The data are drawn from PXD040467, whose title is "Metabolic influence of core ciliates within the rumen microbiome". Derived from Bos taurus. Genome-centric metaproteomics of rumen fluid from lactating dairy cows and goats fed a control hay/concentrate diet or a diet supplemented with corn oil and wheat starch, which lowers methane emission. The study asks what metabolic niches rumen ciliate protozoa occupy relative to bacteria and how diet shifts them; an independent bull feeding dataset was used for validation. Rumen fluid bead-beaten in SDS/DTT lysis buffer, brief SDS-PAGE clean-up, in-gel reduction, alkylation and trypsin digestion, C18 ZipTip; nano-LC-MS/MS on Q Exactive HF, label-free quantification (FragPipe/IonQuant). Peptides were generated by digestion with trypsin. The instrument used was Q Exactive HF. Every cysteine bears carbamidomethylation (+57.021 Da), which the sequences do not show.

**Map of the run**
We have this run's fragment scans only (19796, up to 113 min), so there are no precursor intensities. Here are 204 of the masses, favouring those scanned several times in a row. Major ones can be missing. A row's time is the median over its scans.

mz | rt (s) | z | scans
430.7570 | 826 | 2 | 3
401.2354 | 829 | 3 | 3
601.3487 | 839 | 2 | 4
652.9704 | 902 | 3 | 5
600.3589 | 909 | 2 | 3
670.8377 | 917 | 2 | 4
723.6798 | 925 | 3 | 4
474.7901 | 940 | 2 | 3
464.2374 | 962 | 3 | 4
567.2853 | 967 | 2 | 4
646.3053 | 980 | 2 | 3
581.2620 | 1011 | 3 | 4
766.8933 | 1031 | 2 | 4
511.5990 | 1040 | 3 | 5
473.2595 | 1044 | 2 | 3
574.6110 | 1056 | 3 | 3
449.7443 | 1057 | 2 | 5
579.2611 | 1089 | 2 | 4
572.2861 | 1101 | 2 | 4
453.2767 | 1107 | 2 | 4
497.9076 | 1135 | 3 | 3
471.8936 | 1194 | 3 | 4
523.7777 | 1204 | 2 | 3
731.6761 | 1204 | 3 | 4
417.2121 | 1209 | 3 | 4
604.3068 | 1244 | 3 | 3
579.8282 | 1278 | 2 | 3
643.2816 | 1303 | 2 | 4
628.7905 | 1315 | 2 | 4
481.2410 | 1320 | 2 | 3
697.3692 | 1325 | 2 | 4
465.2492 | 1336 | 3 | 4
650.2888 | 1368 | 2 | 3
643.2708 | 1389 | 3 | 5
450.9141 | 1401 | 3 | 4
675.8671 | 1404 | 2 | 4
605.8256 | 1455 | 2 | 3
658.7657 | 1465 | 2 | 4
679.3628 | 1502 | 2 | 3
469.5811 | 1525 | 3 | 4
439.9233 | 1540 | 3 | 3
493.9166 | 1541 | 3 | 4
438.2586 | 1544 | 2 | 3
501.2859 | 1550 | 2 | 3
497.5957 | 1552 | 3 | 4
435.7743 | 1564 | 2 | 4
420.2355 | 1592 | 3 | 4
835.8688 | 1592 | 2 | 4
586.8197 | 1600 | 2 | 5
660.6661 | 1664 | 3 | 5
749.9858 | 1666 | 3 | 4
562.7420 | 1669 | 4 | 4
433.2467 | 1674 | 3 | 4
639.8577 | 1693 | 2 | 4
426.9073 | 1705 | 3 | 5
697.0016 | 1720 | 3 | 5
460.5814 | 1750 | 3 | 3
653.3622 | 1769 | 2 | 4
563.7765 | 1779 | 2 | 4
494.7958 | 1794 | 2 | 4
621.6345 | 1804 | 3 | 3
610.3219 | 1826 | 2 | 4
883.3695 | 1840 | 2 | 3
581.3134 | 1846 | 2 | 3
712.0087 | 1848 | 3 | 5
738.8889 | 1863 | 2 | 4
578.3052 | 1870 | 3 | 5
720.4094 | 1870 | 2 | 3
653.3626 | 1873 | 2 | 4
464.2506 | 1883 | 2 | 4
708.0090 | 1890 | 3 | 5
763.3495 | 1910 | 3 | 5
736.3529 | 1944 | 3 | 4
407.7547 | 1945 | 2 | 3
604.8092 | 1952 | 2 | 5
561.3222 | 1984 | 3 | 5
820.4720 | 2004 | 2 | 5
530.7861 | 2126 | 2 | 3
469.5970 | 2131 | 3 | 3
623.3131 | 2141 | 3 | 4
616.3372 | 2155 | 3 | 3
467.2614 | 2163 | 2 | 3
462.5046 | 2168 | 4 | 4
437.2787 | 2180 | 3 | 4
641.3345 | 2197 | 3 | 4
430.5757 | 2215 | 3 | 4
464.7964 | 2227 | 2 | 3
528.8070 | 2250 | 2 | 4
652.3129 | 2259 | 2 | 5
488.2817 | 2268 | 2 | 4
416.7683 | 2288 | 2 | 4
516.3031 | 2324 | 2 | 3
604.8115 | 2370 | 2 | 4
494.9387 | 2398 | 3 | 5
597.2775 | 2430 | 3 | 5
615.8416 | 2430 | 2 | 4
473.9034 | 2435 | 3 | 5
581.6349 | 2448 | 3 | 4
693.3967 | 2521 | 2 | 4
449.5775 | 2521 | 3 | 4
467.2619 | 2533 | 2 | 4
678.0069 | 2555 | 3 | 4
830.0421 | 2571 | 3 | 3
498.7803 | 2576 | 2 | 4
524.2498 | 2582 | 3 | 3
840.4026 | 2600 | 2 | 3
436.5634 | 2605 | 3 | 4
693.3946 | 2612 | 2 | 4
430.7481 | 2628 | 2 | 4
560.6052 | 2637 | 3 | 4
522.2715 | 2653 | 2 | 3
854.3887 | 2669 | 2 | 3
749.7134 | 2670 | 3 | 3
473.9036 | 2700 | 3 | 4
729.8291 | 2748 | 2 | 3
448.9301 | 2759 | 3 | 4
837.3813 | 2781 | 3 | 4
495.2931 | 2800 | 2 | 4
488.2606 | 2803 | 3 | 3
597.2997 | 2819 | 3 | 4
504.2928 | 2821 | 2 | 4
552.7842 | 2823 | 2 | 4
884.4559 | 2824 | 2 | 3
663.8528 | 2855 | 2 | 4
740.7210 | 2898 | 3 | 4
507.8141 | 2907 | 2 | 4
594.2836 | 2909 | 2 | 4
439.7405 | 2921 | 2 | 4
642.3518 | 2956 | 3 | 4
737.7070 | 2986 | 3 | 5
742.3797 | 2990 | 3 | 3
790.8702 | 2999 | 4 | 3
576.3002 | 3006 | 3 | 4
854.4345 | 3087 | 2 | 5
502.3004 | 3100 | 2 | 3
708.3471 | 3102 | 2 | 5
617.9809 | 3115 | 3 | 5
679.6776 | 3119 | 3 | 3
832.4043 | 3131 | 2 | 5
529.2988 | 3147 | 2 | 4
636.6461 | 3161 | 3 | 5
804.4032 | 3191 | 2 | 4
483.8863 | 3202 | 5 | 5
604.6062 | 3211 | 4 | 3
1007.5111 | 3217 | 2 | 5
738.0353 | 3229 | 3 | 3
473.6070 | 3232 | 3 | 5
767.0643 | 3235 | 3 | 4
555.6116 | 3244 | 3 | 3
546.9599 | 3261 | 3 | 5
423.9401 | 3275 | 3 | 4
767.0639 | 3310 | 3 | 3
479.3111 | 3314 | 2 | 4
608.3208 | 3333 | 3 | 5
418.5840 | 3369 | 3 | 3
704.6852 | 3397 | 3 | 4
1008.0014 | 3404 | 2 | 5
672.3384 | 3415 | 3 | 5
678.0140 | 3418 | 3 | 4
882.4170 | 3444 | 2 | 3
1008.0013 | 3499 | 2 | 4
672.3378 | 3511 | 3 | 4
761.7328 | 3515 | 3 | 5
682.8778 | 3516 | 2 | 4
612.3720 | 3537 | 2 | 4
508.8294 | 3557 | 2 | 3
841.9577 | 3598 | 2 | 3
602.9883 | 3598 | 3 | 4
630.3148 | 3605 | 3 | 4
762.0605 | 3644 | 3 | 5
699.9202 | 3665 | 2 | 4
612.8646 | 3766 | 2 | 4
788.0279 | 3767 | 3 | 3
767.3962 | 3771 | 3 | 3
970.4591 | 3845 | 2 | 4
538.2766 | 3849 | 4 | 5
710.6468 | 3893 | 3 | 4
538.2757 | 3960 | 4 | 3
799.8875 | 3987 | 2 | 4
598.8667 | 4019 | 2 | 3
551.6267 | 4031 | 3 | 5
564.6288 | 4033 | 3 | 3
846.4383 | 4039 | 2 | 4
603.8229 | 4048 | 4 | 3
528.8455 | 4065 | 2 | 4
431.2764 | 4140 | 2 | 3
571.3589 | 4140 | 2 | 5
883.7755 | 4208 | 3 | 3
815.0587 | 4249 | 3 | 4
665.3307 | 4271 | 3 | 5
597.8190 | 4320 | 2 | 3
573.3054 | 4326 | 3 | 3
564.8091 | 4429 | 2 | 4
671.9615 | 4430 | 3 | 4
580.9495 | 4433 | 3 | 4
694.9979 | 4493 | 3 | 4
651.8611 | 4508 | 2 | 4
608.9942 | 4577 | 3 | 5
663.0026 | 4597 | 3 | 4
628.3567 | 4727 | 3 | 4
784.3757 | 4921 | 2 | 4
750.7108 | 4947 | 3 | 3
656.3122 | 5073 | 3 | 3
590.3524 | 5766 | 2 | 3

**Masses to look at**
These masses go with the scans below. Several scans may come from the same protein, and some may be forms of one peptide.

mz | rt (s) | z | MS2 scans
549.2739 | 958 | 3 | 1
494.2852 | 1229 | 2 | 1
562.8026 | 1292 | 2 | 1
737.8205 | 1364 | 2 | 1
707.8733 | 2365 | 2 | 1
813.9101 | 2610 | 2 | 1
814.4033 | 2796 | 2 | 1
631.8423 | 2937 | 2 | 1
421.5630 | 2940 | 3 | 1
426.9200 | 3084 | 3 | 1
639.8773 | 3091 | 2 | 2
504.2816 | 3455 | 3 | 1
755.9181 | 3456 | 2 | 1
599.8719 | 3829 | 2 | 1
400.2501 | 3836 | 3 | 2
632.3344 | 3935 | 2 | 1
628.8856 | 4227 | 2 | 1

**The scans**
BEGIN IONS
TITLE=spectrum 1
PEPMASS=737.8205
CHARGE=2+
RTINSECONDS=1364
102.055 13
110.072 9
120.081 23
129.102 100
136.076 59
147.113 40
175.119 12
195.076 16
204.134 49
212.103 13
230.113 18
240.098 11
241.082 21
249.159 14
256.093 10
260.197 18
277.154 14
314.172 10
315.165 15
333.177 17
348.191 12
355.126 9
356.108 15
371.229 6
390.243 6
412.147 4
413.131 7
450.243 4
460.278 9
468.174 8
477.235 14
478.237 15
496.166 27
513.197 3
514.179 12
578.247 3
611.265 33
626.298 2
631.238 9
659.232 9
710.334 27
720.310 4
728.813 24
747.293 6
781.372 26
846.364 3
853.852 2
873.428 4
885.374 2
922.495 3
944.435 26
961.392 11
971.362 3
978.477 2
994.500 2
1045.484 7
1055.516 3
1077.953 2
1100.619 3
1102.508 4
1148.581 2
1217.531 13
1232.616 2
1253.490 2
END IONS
Likeliest peptide: QEDGTYAVDYEGK (high)
Protein: Lipocalin/cytosolic fatty-acid binding domain-containing protein (LOC104969973, G3X700)
Marked peaks:
147.11: y1
204.13: y2
333.18: y3
611.27: y5
710.33: y6
781.37: y7
944.44: y8
1045.48: y9
1102.51: y10
1217.53: y11
129.10: y1-H2O
315.17: y3-H2O
240.10: b2-H2O
241.08: b2-NH3
355.13: b3-H2O
356.11: b3-NH3
412.15: b4-H2O
413.13: b4-NH3
513.20: b5-H2O
514.18: b5-NH3
747.29: b7-H2O
846.36: b8-H2O
961.39: b9-H2O
1253.49: b11-H2O
230.11: a2
728.81: parent-H2O++
102.06: imm E
136.08: imm Y

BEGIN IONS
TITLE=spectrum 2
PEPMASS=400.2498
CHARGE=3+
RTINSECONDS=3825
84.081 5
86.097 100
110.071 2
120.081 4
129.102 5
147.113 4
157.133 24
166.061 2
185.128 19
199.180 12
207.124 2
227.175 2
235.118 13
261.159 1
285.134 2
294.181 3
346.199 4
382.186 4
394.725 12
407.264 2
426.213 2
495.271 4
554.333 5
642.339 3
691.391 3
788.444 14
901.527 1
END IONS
Likeliest peptide: LALIPHFLFK (high)
Protein: Gastric triacylglycerol lipase (LIPF, Q29458)
Marked peaks:
147.11: y1
294.18: y2
407.26: y3
554.33: y4
691.39: y5
346.20: y5++
788.44: y6
394.73: y6++
901.53: y7
185.13: b2
129.10: y1-H2O
157.13: a2
199.18: int(LI-CO)
207.12: int(PH-CO)
227.18: int(LI)
235.12: int(PH)
261.16: int(FL)
285.13: int(HF)
382.19: int(PHF)
495.27: int(IPHF)
642.34: int(PHFLF)
84.08: imm K-NH3
86.10: imm L/I
110.07: imm H
120.08: imm F

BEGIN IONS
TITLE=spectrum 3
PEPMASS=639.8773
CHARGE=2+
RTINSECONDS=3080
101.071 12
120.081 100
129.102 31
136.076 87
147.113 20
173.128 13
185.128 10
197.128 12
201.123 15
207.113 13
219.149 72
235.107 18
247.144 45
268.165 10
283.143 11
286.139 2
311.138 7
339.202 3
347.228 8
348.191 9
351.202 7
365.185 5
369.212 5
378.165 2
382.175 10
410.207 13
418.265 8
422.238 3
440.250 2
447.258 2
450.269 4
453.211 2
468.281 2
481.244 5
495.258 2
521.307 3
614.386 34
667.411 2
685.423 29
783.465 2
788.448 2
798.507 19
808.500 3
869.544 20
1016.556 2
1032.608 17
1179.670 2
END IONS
Likeliest peptide: VFYALAPVATVK (high)
Protein: Gastric triacylglycerol lipase (LIPF, Q29458)
Marked peaks:
147.11: y1
347.23: y3
418.27: y4
614.39: y6
685.42: y7
798.51: y8
869.54: y9
1032.61: y10
1179.67: y11
247.14: b2
410.21: b3
481.24: b4
129.10: y1-H2O
667.41: y7-H2O
219.15: a2
173.13: int(TV-CO)
185.13: int(AL)
197.13: int(PV)
201.12: int(TV)
207.11: int(YA-CO)
235.11: int(YA)
268.17: int(APV)
283.14: int(FY-CO)
311.14: int(FY)
339.20: int(APVA)
348.19: int(YAL)
369.21: int(PVAT)
382.18: int(FYA)
468.28: int(PVATV)
495.26: int(FYAL)
120.08: imm F
136.08: imm Y

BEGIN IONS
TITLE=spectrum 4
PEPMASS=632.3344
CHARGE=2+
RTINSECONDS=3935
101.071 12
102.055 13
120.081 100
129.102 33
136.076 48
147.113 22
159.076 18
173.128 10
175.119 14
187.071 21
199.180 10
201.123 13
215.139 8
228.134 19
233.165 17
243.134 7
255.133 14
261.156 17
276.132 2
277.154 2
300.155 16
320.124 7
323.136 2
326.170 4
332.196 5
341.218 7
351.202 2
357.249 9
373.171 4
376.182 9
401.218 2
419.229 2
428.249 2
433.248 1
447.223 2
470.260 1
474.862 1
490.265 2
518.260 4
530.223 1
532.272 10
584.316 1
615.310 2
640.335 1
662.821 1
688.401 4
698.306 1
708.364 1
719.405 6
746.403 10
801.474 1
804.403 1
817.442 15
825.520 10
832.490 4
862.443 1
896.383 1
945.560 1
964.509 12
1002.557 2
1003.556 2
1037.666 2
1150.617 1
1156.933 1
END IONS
Likeliest peptide: N[Deamidated]ALFAITGVDNK (high)
Protein: Gastric triacylglycerol lipase (LIPF, Q29458)
Marked peaks:
147.11: y1
261.16: y2
376.18: y3
532.27: y5
746.40: y7
817.44: y8
964.51: y9
187.07: b2
300.16: b3
447.22: b4
518.26: b5
129.10: y1-H2O
615.31: y6-H2O
159.08: a2
419.23: a4
490.27: a5
215.14: int(IT)
332.20: int(ALF)
373.17: int(TGVD)
120.08: imm F

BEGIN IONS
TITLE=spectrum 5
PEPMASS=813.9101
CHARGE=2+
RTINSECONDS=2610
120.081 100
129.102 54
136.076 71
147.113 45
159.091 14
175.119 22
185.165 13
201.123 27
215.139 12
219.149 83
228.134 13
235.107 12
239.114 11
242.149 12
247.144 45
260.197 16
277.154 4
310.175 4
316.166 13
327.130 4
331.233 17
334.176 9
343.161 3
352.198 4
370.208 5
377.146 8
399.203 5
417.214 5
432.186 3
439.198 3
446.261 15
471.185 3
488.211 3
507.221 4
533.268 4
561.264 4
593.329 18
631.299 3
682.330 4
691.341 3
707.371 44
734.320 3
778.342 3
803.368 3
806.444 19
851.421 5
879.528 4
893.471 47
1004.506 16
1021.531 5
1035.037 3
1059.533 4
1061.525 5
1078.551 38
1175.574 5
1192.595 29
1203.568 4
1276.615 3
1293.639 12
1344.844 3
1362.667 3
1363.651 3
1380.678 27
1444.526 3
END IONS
Likeliest peptide: VFSTNGQSVNFDAIK (high)
Protein: Pulmonary surfactant-associated protein A (SFTPA1, Q6RXL1)
Marked peaks:
147.11: y1
260.20: y2
331.23: y3
446.26: y4
593.33: y5
707.37: y6
806.44: y7
893.47: y8
1021.53: y9
1078.55: y10
1192.60: y11
1293.64: y12
1380.68: y13
247.14: b2
334.18: b3
129.10: y1-H2O
1004.51: y9-NH3
1061.53: y10-NH3
1175.57: y11-NH3
1276.62: y12-NH3
1362.67: y13-H2O
1363.65: y13-NH3
682.33: y13-NH3++
316.17: b3-H2O
417.21: b4-H2O
803.37: b8-H2O
219.15: a2
235.11: int(FS)
377.15: int(NFD)
120.08: imm F

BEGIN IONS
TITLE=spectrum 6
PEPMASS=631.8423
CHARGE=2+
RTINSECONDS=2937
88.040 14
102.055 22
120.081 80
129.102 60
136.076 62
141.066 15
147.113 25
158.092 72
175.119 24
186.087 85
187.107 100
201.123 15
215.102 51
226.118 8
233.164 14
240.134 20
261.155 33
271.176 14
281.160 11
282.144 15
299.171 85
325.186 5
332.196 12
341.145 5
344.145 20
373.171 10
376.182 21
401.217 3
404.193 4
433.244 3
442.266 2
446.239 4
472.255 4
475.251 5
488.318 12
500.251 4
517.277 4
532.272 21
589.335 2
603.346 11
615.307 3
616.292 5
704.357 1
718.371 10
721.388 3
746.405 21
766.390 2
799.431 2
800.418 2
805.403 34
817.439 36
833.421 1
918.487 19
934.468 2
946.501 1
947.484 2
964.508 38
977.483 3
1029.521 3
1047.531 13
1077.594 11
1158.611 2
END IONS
Relative to scan 4, the neutral mass is about 0.98 Da lighter. Shared peaks include that scan's y1, y2, y3, y5, y7, y8 and y9. Moved by the same mass: that scan's b2 to 186.09, b3 to 299.17, b4 to 446.24, b5 to 517.28.
Likeliest peptide: NALFAITGVDNK (high)
Protein: Gastric triacylglycerol lipase (LIPF, Q29458)
Marked peaks:
147.11: y1
261.16: y2
376.18: y3
475.25: y4
532.27: y5
746.41: y7
817.44: y8
964.51: y9
1077.59: y10
186.09: b2
299.17: b3
446.24: b4
517.28: b5
129.10: y1-H2O
615.31: y6-H2O
616.29: y6-NH3
799.43: y8-H2O
800.42: y8-NH3
946.50: y9-H2O
947.48: y9-NH3
281.16: b3-H2O
282.14: b3-NH3
500.25: b5-NH3
158.09: a2
271.18: a3
187.11: int(VD-CO)
215.10: int(VD)
332.20: int(ALF)
373.17: int(TGVD)
433.24: int(FAIT)
88.04: imm D
120.08: imm F

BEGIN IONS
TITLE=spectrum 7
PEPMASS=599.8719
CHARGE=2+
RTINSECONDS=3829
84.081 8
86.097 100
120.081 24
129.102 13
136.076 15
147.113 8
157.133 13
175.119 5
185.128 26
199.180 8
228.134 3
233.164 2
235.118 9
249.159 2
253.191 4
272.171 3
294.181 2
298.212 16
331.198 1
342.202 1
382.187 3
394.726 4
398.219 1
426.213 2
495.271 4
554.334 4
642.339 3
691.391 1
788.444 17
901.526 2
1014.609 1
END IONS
The same neutral mass as scan 2, at another charge and at about the same time. The peaks in common include scan 2's b2, y1, y2, y4, y5, y6, y6++ and y7.
Likeliest peptide: LALIPHFLFK (high)
Protein: Gastric triacylglycerol lipase (LIPF, Q29458)
Marked peaks:
147.11: y1
294.18: y2
554.33: y4
691.39: y5
788.44: y6
394.73: y6++
901.53: y7
1014.61: y8
185.13: b2
298.21: b3
129.10: y1-H2O
157.13: a2
235.12: int(PH)
382.19: int(PHF)
398.22: int(HFL)
495.27: int(IPHF)
642.34: int(PHFLF)
84.08: imm K-NH3
86.10: imm L/I
120.08: imm F

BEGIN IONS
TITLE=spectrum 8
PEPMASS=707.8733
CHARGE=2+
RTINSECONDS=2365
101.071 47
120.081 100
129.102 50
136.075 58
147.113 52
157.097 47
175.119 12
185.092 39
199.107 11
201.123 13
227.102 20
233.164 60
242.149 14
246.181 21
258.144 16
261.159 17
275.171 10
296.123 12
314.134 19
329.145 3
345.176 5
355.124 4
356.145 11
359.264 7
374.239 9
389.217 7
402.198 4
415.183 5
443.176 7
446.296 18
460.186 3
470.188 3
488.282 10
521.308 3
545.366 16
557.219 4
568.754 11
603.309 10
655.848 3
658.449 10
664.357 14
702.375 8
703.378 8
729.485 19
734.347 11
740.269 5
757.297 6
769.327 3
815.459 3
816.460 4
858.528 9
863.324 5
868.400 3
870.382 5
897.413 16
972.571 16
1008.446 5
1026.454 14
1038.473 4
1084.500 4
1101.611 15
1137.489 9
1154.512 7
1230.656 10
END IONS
Likeliest peptide: SPEENEAIVSIVK (high)
Protein: Pulmonary surfactant-associated protein A (SFTPA1, Q6RXL1)
Marked peaks:
147.11: y1
246.18: y2
359.26: y3
446.30: y4
545.37: y5
658.45: y6
729.49: y7
858.53: y8
972.57: y9
1101.61: y10
1230.66: y11
664.36: y12++
185.09: b2
314.13: b3
443.18: b4
557.22: b5
757.30: b7
870.38: b8
129.10: y1-H2O
655.85: y12-NH3++
296.12: b3-H2O
740.27: b7-NH3
1038.47: b10-H2O
157.10: a2
415.18: a4
356.15: int(PEE)
470.19: int(PEEN)
Looks chimeric with: FLQEYMDNVQK (2+), giving b2 261.16, y2 275.17, y3 374.24, b3 389.22, y4 488.28, y5 603.31, y6 734.35, y7 897.41, y8 1026.45, y9 1154.51

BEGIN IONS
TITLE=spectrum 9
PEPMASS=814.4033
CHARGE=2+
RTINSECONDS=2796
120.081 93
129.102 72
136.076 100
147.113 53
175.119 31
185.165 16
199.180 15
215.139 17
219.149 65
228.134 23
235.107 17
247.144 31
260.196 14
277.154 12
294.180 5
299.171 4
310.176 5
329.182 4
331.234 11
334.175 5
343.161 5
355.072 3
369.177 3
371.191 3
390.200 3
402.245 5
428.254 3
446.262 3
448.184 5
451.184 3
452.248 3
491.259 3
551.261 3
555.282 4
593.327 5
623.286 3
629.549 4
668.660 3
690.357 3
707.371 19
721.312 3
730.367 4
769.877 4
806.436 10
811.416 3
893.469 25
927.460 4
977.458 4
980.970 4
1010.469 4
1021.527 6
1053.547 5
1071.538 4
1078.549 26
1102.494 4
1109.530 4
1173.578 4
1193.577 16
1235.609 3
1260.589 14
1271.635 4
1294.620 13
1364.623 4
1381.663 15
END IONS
Against scan 5, this peptide measures about 0.99 Da heavier. Shared peaks include that scan's y3, y4, y5, y6, y7, y8, y9 and y10. Moved by the same mass: scan 5's y11 to 1193.58, y12 to 1294.62, y13 to 1381.66.
Likeliest peptide: VFSTN[Deamidated]GQSVNFDAIK (high)
Protein: Pulmonary surfactant-associated protein A (SFTPA1, Q6RXL1)
Marked peaks:
147.11: y1
260.20: y2
331.23: y3
446.26: y4
593.33: y5
707.37: y6
806.44: y7
893.47: y8
1021.53: y9
1078.55: y10
1193.58: y11
1294.62: y12
1381.66: y13
247.14: b2
334.18: b3
129.10: y1-H2O
428.25: y4-H2O
1364.62: y13-NH3
219.15: a2
235.11: int(FS)
448.18: int(NFDA)
451.18: int(FSTN[Deamidated])
120.08: imm F

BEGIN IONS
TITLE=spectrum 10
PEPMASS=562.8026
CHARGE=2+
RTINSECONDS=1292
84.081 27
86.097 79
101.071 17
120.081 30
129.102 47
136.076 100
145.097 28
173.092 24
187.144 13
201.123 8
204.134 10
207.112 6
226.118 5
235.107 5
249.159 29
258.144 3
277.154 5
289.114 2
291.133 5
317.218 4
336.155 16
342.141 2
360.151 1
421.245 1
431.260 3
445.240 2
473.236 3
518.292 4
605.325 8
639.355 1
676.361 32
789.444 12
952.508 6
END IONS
Likeliest peptide: TAYIASSNLGK (high)
Protein: Lipocalin/cytosolic fatty-acid binding domain-containing protein (LOC104969973, G3X700)
Marked peaks:
204.13: y2
317.22: y3
431.26: y4
518.29: y5
605.33: y6
676.36: y7
789.44: y8
952.51: y9
173.09: b2
336.16: b3
129.10: y1-H2O
145.10: a2
207.11: int(AY-CO)
235.11: int(AY)
249.16: int(YI-CO)
277.15: int(YI)
289.11: int(SSN)
360.15: int(ASSN)
84.08: imm K-NH3
86.10: imm L/I
136.08: imm Y

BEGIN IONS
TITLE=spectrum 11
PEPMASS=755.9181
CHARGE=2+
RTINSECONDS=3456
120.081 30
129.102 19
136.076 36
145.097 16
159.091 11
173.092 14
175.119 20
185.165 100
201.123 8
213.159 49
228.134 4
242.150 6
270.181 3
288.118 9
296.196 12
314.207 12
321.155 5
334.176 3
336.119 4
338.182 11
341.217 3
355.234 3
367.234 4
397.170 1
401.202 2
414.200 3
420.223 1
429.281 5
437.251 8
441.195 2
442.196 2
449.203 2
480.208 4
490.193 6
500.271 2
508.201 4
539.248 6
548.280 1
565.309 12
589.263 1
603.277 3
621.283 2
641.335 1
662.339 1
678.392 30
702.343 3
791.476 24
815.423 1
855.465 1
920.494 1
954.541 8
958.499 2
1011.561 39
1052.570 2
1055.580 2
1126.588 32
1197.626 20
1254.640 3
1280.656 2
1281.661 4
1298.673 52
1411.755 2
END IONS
Likeliest peptide: VITADGYILQVYR (high)
Protein: Gastric triacylglycerol lipase (LIPF, Q29458)
Marked peaks:
175.12: y1
338.18: y2
437.25: y3
565.31: y4
678.39: y5
791.48: y6
954.54: y7
1011.56: y8
1126.59: y9
1197.63: y10
1298.67: y11
1411.76: y12
213.16: b2
314.21: b3
500.27: b5
321.16: y2-NH3
420.22: y3-NH3
548.28: y4-NH3
1280.66: y11-H2O
296.20: b3-H2O
367.23: b4-H2O
702.34: b7-H2O
815.42: b8-H2O
185.17: a2
145.10: int(TA-CO)
173.09: int(TA)
228.13: int(QV)
242.15: int(LQ)
288.12: int(TAD)
334.18: int(GYI)
336.12: int(DGY)
341.22: int(LQV)
355.23: int(ILQ)
401.20: int(ITAD)
449.20: int(DGYI)
136.08: imm Y
1281.66: y11-H2O M+1

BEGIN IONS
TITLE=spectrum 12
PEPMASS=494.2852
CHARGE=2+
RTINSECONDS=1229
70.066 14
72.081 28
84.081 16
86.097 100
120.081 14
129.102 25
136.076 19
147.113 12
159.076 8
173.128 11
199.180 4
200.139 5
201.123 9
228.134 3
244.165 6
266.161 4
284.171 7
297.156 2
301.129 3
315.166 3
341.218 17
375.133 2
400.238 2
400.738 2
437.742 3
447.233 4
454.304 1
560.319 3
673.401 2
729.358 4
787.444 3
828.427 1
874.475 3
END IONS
Likeliest peptide: LSNLIYHK (high)
Protein: Gastric triacylglycerol lipase (LIPF, Q29458)
Marked peaks:
147.11: y1
284.17: y2
447.23: y3
560.32: y4
673.40: y5
787.44: y6
874.48: y7
437.74: y7++
201.12: b2
315.17: b3
129.10: y1-H2O
266.16: y2-H2O
297.16: b3-H2O
173.13: a2
200.14: int(NL-CO)
228.13: int(NL)
301.13: int(YH)
341.22: int(NLI)
84.08: imm K-NH3
86.10: imm L/I
136.08: imm Y

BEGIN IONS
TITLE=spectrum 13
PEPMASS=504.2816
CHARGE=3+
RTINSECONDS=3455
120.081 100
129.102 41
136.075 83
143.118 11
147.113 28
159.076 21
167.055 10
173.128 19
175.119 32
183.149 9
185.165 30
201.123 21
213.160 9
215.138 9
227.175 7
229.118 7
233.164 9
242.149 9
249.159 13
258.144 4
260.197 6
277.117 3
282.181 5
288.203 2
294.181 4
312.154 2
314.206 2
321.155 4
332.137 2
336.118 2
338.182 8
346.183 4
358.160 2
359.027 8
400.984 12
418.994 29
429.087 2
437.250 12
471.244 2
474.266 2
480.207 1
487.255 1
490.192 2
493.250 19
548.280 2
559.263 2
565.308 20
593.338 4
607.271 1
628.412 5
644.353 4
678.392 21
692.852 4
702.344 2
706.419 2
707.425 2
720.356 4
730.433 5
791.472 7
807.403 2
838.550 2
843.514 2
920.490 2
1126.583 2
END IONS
Same neutral mass as scan 11, at another charge and at about the same time. Recurring here: that scan's b3, y1, y2, y3, y4, y5, y6 and y9.
Likeliest peptide: VITADGYILQVYR (high)
Protein: Gastric triacylglycerol lipase (LIPF, Q29458)
Marked peaks:
175.12: y1
338.18: y2
437.25: y3
565.31: y4
678.39: y5
791.47: y6
1126.58: y9
213.16: b2
314.21: b3
720.36: b7
321.16: y2-NH3
548.28: y4-NH3
702.34: b7-H2O
185.17: a2
336.12: int(DGY)
136.08: imm Y

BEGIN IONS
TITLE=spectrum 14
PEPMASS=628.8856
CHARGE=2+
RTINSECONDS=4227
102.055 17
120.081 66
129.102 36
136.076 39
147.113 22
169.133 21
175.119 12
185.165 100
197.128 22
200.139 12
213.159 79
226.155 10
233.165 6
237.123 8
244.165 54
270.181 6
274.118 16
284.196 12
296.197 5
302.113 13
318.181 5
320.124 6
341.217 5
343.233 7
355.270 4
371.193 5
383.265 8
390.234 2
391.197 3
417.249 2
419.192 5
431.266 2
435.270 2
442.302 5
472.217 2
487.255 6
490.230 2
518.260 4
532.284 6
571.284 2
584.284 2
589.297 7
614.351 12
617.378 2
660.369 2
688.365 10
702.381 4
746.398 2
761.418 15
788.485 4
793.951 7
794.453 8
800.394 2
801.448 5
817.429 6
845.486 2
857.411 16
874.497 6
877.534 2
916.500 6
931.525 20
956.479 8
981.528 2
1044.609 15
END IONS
Likeliest peptide: no peptide assigned

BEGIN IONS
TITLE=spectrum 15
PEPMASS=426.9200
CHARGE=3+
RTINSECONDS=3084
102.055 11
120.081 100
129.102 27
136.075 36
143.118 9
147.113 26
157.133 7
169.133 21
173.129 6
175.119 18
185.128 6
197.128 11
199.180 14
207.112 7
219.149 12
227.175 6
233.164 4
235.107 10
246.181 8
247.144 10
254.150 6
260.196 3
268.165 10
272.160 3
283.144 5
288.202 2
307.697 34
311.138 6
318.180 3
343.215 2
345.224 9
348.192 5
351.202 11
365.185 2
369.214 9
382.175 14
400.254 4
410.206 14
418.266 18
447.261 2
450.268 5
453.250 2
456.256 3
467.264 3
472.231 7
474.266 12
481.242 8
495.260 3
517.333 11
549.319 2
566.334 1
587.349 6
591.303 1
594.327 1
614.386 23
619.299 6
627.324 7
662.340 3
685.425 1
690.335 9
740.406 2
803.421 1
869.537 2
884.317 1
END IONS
Same neutral mass as scan 3, at another charge and at about the same time. The peaks in common include scan 3's b2, b3, b4, y1, y4, y6, y7 and y9.
Likeliest peptide: VFYALAPVATVK (high)
Protein: Gastric triacylglycerol lipase (LIPF, Q29458)
Marked peaks:
147.11: y1
246.18: y2
418.27: y4
517.33: y5
614.39: y6
307.70: y6++
685.43: y7
343.22: y7++
869.54: y9
247.14: b2
410.21: b3
481.24: b4
594.33: b5
129.10: y1-H2O
400.25: y4-H2O
219.15: a2
453.25: a4
566.33: a5
157.13: int(AL-CO)
169.13: int(PV-CO)
185.13: int(AL)
197.13: int(PV)
207.11: int(YA-CO)
235.11: int(YA)
254.15: int(VAT-H2O)
268.17: int(APV)
272.16: int(VAT)
283.14: int(FY-CO)
311.14: int(FY)
348.19: int(YAL)
369.21: int(PVAT)
382.18: int(FYA)
495.26: int(FYAL)
120.08: imm F
136.08: imm Y

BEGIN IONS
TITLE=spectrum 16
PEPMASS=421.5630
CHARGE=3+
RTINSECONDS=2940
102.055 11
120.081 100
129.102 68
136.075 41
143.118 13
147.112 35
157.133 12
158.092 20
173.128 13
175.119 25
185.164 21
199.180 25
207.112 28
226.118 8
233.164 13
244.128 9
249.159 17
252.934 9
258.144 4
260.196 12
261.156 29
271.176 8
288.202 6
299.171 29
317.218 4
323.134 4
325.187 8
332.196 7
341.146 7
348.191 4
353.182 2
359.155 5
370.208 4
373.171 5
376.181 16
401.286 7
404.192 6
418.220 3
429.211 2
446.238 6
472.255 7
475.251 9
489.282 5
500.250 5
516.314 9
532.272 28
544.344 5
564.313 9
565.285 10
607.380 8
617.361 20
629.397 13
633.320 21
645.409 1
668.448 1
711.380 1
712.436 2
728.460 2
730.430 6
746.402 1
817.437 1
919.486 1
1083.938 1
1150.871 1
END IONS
Same neutral mass as scan 6, in a different charge state and at about the same time. The peaks in common include that scan's b4, y1, y2, y3, y4, y5, y7 and y8.
Likeliest peptide: NALFAITGVDNK (high)
Protein: Gastric triacylglycerol lipase (LIPF, Q29458)
Marked peaks:
147.11: y1
261.16: y2
376.18: y3
475.25: y4
532.27: y5
633.32: y6
746.40: y7
817.44: y8
299.17: b3
446.24: b4
129.10: y1-H2O
244.13: y2-NH3
359.16: y3-NH3
429.21: b4-NH3
500.25: b5-NH3
158.09: a2
271.18: a3
258.14: int(TGV)
332.20: int(ALF)
373.17: int(TGVD)
120.08: imm F

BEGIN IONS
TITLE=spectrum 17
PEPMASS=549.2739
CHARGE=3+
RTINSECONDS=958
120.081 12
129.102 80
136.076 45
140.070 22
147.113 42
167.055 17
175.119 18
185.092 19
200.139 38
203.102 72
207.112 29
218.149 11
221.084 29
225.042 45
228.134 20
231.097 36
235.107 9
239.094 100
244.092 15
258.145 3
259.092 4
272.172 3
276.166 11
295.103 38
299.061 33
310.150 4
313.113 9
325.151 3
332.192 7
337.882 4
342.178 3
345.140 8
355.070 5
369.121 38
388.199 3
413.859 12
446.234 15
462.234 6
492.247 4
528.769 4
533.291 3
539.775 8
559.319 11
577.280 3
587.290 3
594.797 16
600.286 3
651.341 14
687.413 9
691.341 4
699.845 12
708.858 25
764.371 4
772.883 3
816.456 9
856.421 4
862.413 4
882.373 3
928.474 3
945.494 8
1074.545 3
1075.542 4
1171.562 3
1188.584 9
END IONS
Likeliest peptide: TENLNEEEKLNNAK (high)
Protein: Lymphocyte cytosolic protein 1 (LCP1, F1MYX5)
Marked peaks:
147.11: y1
218.15: y2
332.19: y3
446.23: y4
559.32: y5
687.41: y6
816.46: y7
945.49: y8
1074.55: y9
1188.58: y10
594.80: y10++
651.34: y11++
772.88: y13++
231.10: b2
345.14: b3
129.10: y1-H2O
200.14: y2-H2O
928.47: y8-NH3
528.77: y9-H2O++
1171.56: y10-NH3
699.85: y12-NH3++
764.37: y13-NH3++
203.10: a2
342.18: int(NLN)
1075.54: y9 M+1

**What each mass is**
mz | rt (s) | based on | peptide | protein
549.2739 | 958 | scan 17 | TENLNEEEKLNNAK | LCP1
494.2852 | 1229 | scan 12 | LSNLIYHK | LIPF
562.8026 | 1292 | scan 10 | TAYIASSNLGK | Lipocalin/cytosolic fatty-acid binding domain-containing protein (G3X700)
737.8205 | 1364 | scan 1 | QEDGTYAVDYEGK | Lipocalin/cytosolic fatty-acid binding domain-containing protein (G3X700)
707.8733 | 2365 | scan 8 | SPEENEAIVSIVK | SFTPA1
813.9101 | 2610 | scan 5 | VFSTNGQSVNFDAIK | SFTPA1
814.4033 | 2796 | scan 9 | VFSTN[Deamidated]GQSVNFDAIK | SFTPA1
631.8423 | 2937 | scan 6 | NALFAITGVDNK | LIPF
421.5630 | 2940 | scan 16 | NALFAITGVDNK | LIPF
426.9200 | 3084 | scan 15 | VFYALAPVATVK | LIPF
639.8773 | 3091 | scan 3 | VFYALAPVATVK | LIPF
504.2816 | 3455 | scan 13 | VITADGYILQVYR | LIPF
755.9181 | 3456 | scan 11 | VITADGYILQVYR | LIPF
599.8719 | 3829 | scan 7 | LALIPHFLFK | LIPF
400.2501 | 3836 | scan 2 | LALIPHFLFK | LIPF
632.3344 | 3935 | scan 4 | N[Deamidated]ALFAITGVDNK | LIPF
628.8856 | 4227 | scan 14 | unknown | -

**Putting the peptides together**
- Scans 1 and 10: 2 peptides of Lipocalin/cytosolic fatty-acid binding domain-containing protein (LOC104969973, G3X700). These scans cover residues 34-44 and 89-101 of its 169 residues.
- Scans 2, 3, 4, 6, 7, 11, 12, 13, 15 and 16: 5 peptides of Gastric triacylglycerol lipase (LIPF, Q29458). These scans cover residues 50-62, 193-204, 213-222, 256-267 and 357-364 of its 397 residues.
- Scans 5, 8 and 9: 2 peptides of Pulmonary surfactant-associated protein A (SFTPA1, Q6RXL1). These scans cover residues 138-152 and 167-179 of its 248 residues.